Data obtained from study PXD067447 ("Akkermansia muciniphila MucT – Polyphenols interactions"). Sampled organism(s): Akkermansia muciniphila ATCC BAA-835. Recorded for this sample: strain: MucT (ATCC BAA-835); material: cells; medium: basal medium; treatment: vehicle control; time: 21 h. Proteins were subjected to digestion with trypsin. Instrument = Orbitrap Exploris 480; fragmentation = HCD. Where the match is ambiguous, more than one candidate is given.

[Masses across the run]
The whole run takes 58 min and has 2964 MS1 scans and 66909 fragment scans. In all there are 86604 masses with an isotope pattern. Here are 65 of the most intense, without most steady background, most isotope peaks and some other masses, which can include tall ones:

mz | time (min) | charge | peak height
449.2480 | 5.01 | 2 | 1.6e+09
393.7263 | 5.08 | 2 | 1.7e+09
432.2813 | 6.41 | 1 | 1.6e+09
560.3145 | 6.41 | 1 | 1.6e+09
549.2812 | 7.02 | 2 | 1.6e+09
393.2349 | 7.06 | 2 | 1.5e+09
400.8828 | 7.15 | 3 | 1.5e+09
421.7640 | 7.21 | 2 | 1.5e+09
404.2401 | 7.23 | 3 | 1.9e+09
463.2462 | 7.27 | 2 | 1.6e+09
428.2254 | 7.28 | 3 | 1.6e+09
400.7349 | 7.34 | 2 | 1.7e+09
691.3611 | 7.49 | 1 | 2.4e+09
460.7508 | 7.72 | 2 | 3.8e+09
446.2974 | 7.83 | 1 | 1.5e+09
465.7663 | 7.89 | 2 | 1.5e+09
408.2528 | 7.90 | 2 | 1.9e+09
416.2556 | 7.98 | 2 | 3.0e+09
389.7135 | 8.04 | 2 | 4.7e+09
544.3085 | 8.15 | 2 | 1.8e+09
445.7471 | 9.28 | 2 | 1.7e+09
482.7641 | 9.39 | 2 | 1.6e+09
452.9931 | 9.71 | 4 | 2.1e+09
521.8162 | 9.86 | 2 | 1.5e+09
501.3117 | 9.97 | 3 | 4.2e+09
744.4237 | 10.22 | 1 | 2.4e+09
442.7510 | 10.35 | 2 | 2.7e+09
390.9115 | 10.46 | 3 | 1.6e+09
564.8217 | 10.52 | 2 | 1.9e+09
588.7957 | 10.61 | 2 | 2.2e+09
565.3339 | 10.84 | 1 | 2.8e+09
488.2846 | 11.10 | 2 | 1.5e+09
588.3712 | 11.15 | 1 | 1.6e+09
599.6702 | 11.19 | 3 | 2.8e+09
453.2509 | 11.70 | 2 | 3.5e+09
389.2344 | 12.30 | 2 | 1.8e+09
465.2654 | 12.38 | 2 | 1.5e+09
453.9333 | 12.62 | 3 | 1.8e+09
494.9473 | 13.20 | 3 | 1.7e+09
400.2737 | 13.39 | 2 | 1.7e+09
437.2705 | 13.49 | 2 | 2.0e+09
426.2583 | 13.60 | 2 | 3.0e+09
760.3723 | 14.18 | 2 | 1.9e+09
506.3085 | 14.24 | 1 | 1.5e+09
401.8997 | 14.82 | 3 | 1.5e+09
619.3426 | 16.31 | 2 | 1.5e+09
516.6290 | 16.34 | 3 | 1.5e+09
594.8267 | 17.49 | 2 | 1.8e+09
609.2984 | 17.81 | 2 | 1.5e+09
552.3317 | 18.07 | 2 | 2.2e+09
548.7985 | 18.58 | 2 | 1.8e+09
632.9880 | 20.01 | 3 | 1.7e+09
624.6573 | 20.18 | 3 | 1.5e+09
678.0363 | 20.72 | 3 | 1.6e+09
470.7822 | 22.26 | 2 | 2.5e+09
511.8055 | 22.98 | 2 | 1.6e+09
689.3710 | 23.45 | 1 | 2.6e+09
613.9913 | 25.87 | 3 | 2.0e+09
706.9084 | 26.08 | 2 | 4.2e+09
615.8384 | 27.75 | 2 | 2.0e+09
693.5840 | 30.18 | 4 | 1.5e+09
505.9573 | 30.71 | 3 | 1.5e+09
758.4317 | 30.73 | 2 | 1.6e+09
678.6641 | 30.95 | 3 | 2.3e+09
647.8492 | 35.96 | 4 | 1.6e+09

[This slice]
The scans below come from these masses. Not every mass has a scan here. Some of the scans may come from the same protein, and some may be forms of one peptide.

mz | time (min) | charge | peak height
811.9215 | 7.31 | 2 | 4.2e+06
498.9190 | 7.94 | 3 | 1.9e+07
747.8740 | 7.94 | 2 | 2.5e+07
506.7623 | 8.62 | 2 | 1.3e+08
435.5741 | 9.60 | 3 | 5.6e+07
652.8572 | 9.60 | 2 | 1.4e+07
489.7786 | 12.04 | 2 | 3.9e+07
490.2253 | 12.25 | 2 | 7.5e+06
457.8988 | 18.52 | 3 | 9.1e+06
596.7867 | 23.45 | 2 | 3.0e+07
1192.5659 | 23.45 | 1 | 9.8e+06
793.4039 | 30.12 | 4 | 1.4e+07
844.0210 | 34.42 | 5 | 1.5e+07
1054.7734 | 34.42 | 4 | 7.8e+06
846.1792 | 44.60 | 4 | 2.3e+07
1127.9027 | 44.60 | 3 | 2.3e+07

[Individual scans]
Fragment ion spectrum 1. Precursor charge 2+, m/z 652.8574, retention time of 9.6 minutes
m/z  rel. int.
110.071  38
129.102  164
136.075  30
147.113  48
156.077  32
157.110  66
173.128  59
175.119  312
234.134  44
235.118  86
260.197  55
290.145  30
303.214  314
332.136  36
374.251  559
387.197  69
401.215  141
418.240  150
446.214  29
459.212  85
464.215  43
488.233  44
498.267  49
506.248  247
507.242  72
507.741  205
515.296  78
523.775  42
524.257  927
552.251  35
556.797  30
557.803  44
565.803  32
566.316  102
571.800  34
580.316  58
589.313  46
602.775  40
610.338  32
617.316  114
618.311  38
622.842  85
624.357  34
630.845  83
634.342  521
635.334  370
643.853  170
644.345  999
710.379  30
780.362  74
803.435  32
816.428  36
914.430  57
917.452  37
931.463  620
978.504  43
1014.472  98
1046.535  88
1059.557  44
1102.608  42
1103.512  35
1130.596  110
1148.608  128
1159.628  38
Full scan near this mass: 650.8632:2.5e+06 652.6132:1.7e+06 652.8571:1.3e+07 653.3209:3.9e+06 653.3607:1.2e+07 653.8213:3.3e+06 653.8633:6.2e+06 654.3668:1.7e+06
Possible identities:
#1 RGIGPTYADKAR (0.99)
From: Adenylosuccinate synthetase (purA, B2UPQ6)
Fragment matches: immonium Y 136.075; y1-H2O 157.110; y1 175.119; y3 374.251; b11-H2O^2 556.797; b11^2 565.803; p-H2O^2 643.853; p-NH3^2 644.345; b9-NH3 914.430; b9 931.463; y9 978.504; b10 1059.557; b11 1130.596; y11 1148.608

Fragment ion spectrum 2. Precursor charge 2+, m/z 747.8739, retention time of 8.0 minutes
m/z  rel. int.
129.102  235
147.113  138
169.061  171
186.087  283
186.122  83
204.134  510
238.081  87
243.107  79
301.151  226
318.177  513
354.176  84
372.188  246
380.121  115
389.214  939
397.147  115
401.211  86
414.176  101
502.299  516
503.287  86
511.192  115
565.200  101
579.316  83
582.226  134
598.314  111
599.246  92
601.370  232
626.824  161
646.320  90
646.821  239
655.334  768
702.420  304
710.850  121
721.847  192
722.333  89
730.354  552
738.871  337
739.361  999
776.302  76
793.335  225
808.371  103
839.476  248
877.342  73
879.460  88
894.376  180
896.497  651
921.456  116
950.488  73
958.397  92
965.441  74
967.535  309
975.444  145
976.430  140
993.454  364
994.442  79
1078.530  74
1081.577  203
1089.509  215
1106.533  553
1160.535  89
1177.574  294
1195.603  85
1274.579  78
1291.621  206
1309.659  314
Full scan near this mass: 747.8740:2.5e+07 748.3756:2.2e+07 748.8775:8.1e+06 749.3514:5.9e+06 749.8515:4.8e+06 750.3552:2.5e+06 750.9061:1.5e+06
Possible identities:
#1 GQGGNNAGHTVIANGK (0.99)
From: Adenylosuccinate synthetase (purA, B2UPQ6)
Fragment matches: y1-H2O 129.102; y1 147.113; b2-NH3 169.061; b2 186.087; y2-H2O 186.122; y2 204.134; b3 243.107; y3-NH3 301.151; y3 318.177; y4-NH3 372.188; y4 389.214; b5-NH3 397.147; b5 414.176; y5 502.299; b6-NH3 511.192; b7-NH3 582.226; y12^2 598.314; b7 599.246; y6 601.370; y13^2 626.824; b14^2 646.320; y14-NH3^2 646.821; y14^2 655.334; y7 702.420; y15-NH3^2 710.850; p-H2O^2 738.871; p-NH3^2 739.361; b9-NH3 776.302; b9 793.335; y8 839.476; y9-NH3 879.460; b10 894.376; y9 896.497; y10 967.535; b11-H2O 975.444; b11-NH3 976.430; b11 993.454; y11 1081.577; b12-NH3 1089.509; b12 1106.533; b13-NH3 1160.535; b13 1177.574; y12 1195.603; b14-NH3 1274.579; b14 1291.621; y14 1309.659

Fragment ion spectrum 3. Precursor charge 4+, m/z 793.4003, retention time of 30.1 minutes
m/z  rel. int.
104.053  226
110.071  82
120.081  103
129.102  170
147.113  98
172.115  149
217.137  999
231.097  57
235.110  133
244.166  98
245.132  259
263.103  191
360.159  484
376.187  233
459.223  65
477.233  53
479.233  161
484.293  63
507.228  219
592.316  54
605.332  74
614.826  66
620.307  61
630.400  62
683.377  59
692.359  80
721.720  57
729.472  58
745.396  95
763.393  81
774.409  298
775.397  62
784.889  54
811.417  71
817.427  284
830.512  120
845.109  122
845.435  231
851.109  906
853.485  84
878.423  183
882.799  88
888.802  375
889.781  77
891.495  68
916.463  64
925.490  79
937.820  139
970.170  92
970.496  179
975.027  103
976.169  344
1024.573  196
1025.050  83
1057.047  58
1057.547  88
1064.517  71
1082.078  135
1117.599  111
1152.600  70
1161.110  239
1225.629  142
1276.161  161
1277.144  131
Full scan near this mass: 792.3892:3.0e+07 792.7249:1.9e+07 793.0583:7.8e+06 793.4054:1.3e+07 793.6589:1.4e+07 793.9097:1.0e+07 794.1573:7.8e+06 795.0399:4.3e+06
Possible identities:
#1 MIDFLTESADVVARGQGGNNAGHTVIANGKK (0.90)
From: Adenylosuccinate synthetase (purA, B2UPQ6)
Fragment matches: immonium M 104.053; immonium H 110.071; immonium F 120.081; y1-H2O 129.102; y1 147.113; a2 217.137; int(TE) 231.097; int(DF-CO) 235.110; b2 245.132; int(DF) 263.103; b3 360.159; int(IDF) 376.187; int(DFLT) 477.233; a4 479.233; y9^2 484.293; b4 507.228; a5 592.316; y12^2 605.332; b5 620.307; y6 630.400; y21^3 683.377; y22^3 721.720; y7 729.472; y23^3 745.396; y24^3 774.409; y25^3 817.427; y8 830.512; y26^3 851.109; y27^3 888.802; y19^2 925.490; y28^3 937.820; y20^2 975.027; y29^3 976.169; y10 1024.573; p^3 1057.547; y22^2 1082.078; y23^2 1117.599; y24-NH3^2 1152.600; y24^2 1161.110; y25^2 1225.629; y26^2 1276.161

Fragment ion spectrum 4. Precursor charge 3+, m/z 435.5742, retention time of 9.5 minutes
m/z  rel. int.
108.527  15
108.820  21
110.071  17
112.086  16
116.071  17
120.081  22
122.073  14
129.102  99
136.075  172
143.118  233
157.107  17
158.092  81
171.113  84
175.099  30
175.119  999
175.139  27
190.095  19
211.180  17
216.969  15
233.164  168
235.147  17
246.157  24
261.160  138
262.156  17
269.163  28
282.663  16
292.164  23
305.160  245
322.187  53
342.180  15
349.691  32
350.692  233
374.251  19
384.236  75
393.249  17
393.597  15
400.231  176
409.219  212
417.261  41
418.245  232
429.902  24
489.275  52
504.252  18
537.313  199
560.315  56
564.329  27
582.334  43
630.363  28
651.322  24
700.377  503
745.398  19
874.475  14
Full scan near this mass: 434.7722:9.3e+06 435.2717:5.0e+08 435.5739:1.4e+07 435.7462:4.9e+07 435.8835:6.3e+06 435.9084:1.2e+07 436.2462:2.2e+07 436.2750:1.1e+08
Possible identities:
#1 RGIGPTYADKAR (0.99)
From: Adenylosuccinate synthetase (purA, B2UPQ6)
Fragment matches: immonium R-NH3 112.086; immonium Y 136.075; y1-H2O 157.107; y1-NH3 158.092; y1 175.119; y2 246.157; b6-H2O^2 282.663; y3 374.251; b4 384.236; p-NH3^3 429.902; y4 489.275; y5 560.315; b6-H2O 564.329; b6 582.334; b7 745.398

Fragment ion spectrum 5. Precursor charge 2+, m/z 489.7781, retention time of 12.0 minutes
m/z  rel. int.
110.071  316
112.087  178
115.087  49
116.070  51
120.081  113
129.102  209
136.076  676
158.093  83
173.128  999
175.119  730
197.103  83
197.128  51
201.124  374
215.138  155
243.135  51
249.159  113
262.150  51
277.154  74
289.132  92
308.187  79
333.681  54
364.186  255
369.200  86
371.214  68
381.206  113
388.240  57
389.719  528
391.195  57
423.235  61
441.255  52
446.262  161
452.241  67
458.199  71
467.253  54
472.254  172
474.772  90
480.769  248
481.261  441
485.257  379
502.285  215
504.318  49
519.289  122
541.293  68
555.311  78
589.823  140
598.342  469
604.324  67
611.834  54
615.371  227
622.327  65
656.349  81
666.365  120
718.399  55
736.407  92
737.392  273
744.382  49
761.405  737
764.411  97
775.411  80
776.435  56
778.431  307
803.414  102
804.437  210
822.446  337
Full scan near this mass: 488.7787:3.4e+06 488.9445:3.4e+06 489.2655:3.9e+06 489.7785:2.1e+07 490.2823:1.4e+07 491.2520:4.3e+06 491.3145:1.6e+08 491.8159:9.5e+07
Possible identities:
#1 SLYLNGRR (0.99)
From: CBM6 domain-containing protein (Amuc_1437, B2UKY6)
Fragment matches: immonium R-NH3 112.087; immonium Y 136.076; y1-NH3 158.093; a2 173.128; y1 175.119; b2 201.124; y4-NH3^2 243.135; int(LY-CO) 249.159; int(LY) 277.154; y5^2 308.187; b3 364.186; y3-NH3 371.214; y6-NH3^2 381.206; y3 388.240; y6^2 389.719; int(YLN) 391.195; int(LNGR) 441.255; y7^2 446.262; p-H2O^2 480.769; p-NH3^2 481.261; y4-NH3 485.257; y4 502.285; y5-NH3 598.342; y5 615.371; y6-NH3 761.405; y6 778.431; b7 804.437

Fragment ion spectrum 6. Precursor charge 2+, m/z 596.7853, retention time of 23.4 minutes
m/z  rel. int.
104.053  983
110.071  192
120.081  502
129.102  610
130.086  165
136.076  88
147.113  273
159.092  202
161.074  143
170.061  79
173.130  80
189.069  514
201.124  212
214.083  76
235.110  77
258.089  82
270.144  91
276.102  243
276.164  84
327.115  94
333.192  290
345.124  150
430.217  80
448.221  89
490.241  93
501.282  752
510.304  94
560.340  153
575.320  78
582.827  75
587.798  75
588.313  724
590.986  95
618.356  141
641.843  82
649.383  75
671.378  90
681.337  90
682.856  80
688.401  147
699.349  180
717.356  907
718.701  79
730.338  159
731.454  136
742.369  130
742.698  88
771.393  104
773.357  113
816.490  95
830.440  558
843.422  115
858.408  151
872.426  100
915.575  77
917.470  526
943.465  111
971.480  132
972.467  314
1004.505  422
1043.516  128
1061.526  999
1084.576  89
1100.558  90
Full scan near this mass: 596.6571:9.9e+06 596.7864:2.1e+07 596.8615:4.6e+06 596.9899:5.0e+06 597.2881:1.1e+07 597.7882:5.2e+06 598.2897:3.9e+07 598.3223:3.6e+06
Possible identities:
#1 MGSSLESPAWK (0.99)
From: CBM6 domain-containing protein (Amuc_1437, B2UKY6)
Fragment matches: immonium M 104.053; y1-H2O 129.102; y1-NH3 130.086; y1 147.113; immonium W 159.092; a2 161.074; int(SL-CO) 173.130; b2 189.069; int(SL) 201.124; b3-H2O 258.089; b3 276.102; y2 333.192; b4-H2O 345.124; y4 501.282; y5 588.313; y6-H2O 699.349; y6 717.356; y7 830.440; y8 917.470; y9 1004.505; y10-H2O 1043.516; y10 1061.526
Another precursor seems to contribute: DISREELEKQALASAK (3+, m/z 596.66): y6 560.340; y7 688.401; b6 730.338; y8 816.490; b7 843.422; b8 972.467; b9 1100.558

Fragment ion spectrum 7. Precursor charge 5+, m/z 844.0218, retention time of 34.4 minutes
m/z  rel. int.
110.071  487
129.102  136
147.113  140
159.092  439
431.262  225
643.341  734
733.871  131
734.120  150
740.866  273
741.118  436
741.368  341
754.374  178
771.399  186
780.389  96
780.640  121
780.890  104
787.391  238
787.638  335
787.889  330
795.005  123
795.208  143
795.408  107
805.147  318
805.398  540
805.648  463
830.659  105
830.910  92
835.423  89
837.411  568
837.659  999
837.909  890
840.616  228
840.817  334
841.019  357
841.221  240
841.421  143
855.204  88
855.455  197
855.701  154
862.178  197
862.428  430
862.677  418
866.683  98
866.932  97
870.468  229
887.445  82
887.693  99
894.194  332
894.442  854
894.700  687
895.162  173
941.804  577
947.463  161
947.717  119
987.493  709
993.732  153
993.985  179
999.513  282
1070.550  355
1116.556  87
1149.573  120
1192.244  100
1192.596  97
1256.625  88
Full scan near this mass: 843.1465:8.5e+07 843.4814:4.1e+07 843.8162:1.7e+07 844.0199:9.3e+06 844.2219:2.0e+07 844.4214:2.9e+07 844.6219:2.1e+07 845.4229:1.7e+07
Possible identities:
#1 MDQDRILYRGEAFTLTGNSLRQDAAHWAEVQPDGQVK (0.90)
From: CBM6 domain-containing protein (Amuc_1437, B2UKY6)
Fragment matches: immonium H 110.071; y1-H2O 129.102; y1 147.113; immonium W 159.092; y4 431.262; y6 643.341; y7-NH3 754.374; y7 771.399; p-NH3^5 840.616; p-NH3^5+i 840.817; p-NH3^5+2i 841.019; p-NH3^5+3i 841.221; y8 870.468; b23^3 894.442; b25^3 941.804; b16-NH3^2 947.463; b26^3 987.493; y9 999.513; y10 1070.550; y11 1256.625

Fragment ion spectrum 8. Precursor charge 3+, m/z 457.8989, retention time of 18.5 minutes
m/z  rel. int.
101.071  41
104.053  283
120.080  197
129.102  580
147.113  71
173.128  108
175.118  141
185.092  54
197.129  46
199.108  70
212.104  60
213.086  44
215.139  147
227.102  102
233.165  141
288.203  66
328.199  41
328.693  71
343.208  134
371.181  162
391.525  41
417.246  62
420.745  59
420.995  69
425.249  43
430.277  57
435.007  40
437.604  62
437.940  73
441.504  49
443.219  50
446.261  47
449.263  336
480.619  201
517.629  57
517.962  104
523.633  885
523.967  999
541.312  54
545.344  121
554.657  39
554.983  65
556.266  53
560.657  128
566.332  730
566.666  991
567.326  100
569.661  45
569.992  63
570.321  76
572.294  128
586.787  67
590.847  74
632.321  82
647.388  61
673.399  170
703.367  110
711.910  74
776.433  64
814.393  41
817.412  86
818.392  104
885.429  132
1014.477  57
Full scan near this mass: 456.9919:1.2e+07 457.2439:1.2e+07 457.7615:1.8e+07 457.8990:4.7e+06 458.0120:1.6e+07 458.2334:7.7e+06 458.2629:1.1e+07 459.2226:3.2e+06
Possible identities:
#1 IFPEAGNAPHYR (0.90)
From: CBM6 domain-containing protein (Amuc_1437, B2UKY6)
Fragment matches: immonium F 120.080; y1 175.118; a2 233.165; y10^3 371.181; y8^2 443.219; y10^2 556.266; y4 572.294; y7 814.393; y8 885.429; y9 1014.477

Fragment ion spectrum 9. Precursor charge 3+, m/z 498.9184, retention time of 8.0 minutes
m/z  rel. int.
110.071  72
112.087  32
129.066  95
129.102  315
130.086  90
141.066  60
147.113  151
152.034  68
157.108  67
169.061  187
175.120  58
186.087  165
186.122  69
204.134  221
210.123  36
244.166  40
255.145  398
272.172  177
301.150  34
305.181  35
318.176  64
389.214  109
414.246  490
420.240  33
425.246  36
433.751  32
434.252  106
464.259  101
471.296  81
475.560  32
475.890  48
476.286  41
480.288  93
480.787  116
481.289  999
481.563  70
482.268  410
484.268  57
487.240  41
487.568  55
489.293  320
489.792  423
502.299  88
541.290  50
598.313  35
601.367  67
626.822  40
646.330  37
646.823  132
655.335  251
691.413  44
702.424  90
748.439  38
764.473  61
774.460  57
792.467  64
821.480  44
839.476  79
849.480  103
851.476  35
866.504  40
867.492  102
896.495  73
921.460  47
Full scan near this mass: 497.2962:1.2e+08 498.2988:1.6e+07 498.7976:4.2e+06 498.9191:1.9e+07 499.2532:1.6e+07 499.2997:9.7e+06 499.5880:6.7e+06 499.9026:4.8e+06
The same neutral mass as scan 2, in a different charge state and at about the same time. Shared peaks include scan 2's y4, y5, y6, y8, y9, y12^2, y13^2 and y14^2.
Possible identities:
#1 GQGGNNAGHTVIANGK (0.99)
From: Adenylosuccinate synthetase (purA, B2UPQ6)
Fragment matches: immonium H 110.071; y1-H2O 129.102; y1-NH3 130.086; y1 147.113; b2-NH3 169.061; b2 186.087; y2-H2O 186.122; y2 204.134; y3-NH3 301.150; y3 318.176; y4 389.214; y8^2 420.240; y10^2 484.268; y5 502.299; y11^2 541.290; y12^2 598.313; y6 601.367; y13^2 626.822; y14-H2O^2 646.330; y14-NH3^2 646.823; y14^2 655.335; y8 839.476; y9 896.495

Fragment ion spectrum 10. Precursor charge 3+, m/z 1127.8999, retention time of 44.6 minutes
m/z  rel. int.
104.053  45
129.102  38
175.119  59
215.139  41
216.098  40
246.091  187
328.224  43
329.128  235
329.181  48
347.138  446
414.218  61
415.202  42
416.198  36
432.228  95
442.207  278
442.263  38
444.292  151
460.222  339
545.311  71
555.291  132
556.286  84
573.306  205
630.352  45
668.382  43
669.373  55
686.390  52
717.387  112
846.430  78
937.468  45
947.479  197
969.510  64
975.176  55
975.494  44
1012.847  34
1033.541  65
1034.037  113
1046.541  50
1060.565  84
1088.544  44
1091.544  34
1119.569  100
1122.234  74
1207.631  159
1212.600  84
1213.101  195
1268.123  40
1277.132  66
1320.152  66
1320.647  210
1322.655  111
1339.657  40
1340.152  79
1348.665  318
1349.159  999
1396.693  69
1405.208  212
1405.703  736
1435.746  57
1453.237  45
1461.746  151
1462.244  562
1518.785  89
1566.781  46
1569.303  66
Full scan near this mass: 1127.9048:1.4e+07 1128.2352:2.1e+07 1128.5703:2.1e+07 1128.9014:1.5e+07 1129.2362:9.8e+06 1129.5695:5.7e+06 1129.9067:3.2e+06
Possible identities:
#1 MNTIIIGSQWGDEGKGKMIDFLTESADVVAR (0.99)
From: Adenylosuccinate synthetase (purA, B2UPQ6)
Fragment matches: immonium M 104.053; y1 175.119; int(TI) 215.139; int(NT) 216.098; b2 246.091; int(TII) 328.224; b3-H2O 329.128; int(NTI) 329.181; b3 347.138; y8-NH3^2 415.202; a4 432.228; b4-H2O 442.207; int(NTII) 442.263; y4 444.292; b4 460.222; a5 545.311; b5-H2O 555.291; b5-NH3 556.286; b5 573.306; y6 630.352; b6-H2O 668.382; b6 686.390; y7 717.387; y8 846.430; y9 947.479; y19^2 1033.541; y19^2+i 1034.037; y10 1060.565; y21^2 1119.569; p-NH3^3 1122.234; y11 1207.631; y22^2 1212.600; y22^2+i 1213.101; y23-NH3^2 1268.123; y24^2 1320.152; y12 1322.655; y25-H2O^2 1339.657; y25-NH3^2 1340.152; y25^2 1348.665; y25^2+i 1349.159; y26-NH3^2 1396.693; y26^2 1405.208; y13 1435.746; y27-NH3^2 1453.237; y27^2 1461.746; y14 1566.781

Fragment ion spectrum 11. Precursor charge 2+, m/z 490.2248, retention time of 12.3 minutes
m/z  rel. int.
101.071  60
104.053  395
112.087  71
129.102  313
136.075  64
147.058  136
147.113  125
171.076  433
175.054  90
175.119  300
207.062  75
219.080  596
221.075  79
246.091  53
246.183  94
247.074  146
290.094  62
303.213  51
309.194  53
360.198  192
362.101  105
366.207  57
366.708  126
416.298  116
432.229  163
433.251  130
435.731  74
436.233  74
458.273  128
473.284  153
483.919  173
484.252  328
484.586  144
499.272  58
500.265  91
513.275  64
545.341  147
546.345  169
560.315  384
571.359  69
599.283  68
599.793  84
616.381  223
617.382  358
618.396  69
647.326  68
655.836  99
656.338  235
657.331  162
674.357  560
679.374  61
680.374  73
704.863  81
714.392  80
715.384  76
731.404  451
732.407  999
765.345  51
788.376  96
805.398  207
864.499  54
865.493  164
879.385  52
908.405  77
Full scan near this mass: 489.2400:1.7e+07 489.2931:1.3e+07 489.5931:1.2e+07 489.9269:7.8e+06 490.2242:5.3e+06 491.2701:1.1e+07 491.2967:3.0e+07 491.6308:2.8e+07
Possible identities:
#1 ACMNSLNAR (0.99)
From: CBM6 domain-containing protein (Amuc_1437, B2UKY6)
Fragment matches: immonium M 104.053; immonium R-NH3 112.087; a2 147.058; b2 175.054; y1 175.119; y3 360.198; y4 473.284; y5 560.315; y6-NH3 657.331; y6 674.357; y7-NH3 788.376; y7 805.398; y8 908.405
Another precursor seems to contribute: DMDAELKR (2+, m/z 489.24): b2 247.074; y2 303.213; b3 362.101; y3 416.298; y4 545.341; y5 616.381; y6 731.404

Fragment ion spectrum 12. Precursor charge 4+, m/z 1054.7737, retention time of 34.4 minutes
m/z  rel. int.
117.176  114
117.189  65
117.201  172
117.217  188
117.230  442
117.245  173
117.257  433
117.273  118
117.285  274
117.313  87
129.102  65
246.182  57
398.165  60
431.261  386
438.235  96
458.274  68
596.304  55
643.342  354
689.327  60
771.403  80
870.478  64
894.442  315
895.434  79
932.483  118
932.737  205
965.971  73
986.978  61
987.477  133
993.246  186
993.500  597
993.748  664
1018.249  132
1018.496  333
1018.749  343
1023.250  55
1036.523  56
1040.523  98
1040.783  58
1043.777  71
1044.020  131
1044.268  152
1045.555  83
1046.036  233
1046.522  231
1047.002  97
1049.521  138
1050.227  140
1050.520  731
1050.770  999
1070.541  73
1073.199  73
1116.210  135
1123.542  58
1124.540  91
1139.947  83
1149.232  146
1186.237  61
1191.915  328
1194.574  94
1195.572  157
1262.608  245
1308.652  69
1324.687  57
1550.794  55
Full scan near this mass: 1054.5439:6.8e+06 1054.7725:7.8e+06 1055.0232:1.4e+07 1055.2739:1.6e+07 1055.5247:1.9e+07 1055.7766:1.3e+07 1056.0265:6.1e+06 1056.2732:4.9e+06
Same neutral mass as scan 7, at another charge and at about the same time. Recurring here: scan 7's b23^3, b26^3, y4, y6, y7, y8 and y10.
Possible identities:
#1 MDQDRILYRGEAFTLTGNSLRQDAAHWAEVQPDGQVK (0.90)
From: CBM6 domain-containing protein (Amuc_1437, B2UKY6)
Fragment matches: y1-H2O 129.102; y2 246.182; int(QPDG) 398.165; y4 431.261; b9^2 596.304; y6 643.342; b11^2 689.327; y7 771.403; y8 870.478; b23^3 894.442; b26^3 987.477; b27^3 1049.521; p-NH3^4 1050.520; p-NH3^4+i 1050.770; y10 1070.541; b28^3 1073.199; b29^3 1116.210; b30^3 1149.232; b31^3 1191.915; y22-NH3^2 1195.572; b33^3 1262.608

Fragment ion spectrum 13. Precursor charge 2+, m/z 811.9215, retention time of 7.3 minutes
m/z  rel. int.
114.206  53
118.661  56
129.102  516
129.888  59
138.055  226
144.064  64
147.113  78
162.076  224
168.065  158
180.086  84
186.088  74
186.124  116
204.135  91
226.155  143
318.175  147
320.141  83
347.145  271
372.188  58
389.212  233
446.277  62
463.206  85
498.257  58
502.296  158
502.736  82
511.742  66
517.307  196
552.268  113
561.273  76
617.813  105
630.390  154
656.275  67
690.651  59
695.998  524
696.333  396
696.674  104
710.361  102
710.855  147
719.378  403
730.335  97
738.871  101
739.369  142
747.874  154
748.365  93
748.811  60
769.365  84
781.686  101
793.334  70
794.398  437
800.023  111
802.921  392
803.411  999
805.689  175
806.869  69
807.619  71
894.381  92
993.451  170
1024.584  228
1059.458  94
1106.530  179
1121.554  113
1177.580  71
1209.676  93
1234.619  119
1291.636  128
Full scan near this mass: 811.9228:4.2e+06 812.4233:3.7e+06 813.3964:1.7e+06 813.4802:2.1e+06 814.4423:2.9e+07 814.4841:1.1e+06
Relative to scan 9, this peptide measures about 128.10 Da heavier. Shared peaks include that scan's b2 and y1. Shifted by that mass, divided by the ion's charge: that scan's y3 to 446.277 (y4 here), y4 to 517.307 (y5 here), y5 to 630.390 (y6 here), y9 to 1024.584 (y10 here), y14^2 to 719.378 (y15^2 here).
Possible identities:
#1 GQGGNNAGHTVIANGKK (0.95)
#2 GQGGNNAGHTVIANKGK (0.05)
From: Adenylosuccinate synthetase (purA, B2UPQ6)
Fragment matches (best match): y1-H2O 129.102; y1 147.113; b2 186.088; y4 446.277; y5 517.307; y6 630.390; b8 656.275; y15-NH3^2 710.855; y15^2 719.378; b16^2 738.871; b16^2+i 739.369; b9 793.334; p-H2O^2 802.921; p-NH3^2 803.411; b10 894.381; b11 993.451; y10 1024.584; b12 1106.530; b13 1177.580; y12 1209.676; b14 1291.636

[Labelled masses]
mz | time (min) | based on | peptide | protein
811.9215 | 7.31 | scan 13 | GQGGNNAGHTVIANGKK | purA
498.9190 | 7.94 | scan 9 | GQGGNNAGHTVIANGK | purA
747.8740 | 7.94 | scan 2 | GQGGNNAGHTVIANGK | purA
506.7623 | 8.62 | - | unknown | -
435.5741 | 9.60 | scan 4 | RGIGPTYADKAR | purA
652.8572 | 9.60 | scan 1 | RGIGPTYADKAR | purA
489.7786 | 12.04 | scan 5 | SLYLNGRR | CBM6 domain-containing protein (B2UKY6)
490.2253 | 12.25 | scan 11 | ACMNSLNAR | CBM6 domain-containing protein (B2UKY6)
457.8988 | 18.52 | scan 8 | IFPEAGNAPHYR | CBM6 domain-containing protein (B2UKY6)
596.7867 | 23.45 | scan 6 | MGSSLESPAWK | CBM6 domain-containing protein (B2UKY6)
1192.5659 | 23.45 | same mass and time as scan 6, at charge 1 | MGSSLESPAWK | CBM6 domain-containing protein (B2UKY6)
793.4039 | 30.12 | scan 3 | MIDFLTESADVVARGQGGNNAGHTVIANGKK | purA
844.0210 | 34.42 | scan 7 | MDQDRILYRGEAFTLTGNSLRQDAAHWAEVQPDGQVK | CBM6 domain-containing protein (B2UKY6)
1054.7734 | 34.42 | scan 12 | MDQDRILYRGEAFTLTGNSLRQDAAHWAEVQPDGQVK | CBM6 domain-containing protein (B2UKY6)
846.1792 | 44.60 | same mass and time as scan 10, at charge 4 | MNTIIIGSQWGDEGKGKMIDFLTESADVVAR | purA
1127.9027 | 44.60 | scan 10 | MNTIIIGSQWGDEGKGKMIDFLTESADVVAR | purA

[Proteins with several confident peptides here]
- Scans 1, 2, 3, 4, 9, 10 and 13: 5 peptides of Adenylosuccinate synthetase (purA, B2UPQ6). These scans cover residues 1-48 and 131-142 of its 423 residues.
- Scans 5, 6, 7, 8, 11 and 12: 5 peptides of CBM6 domain-containing protein (Amuc_1437, B2UKY6). These scans cover residues 1-37, 49-60, 116-124, 504-514 and 645-652 of its 716 residues.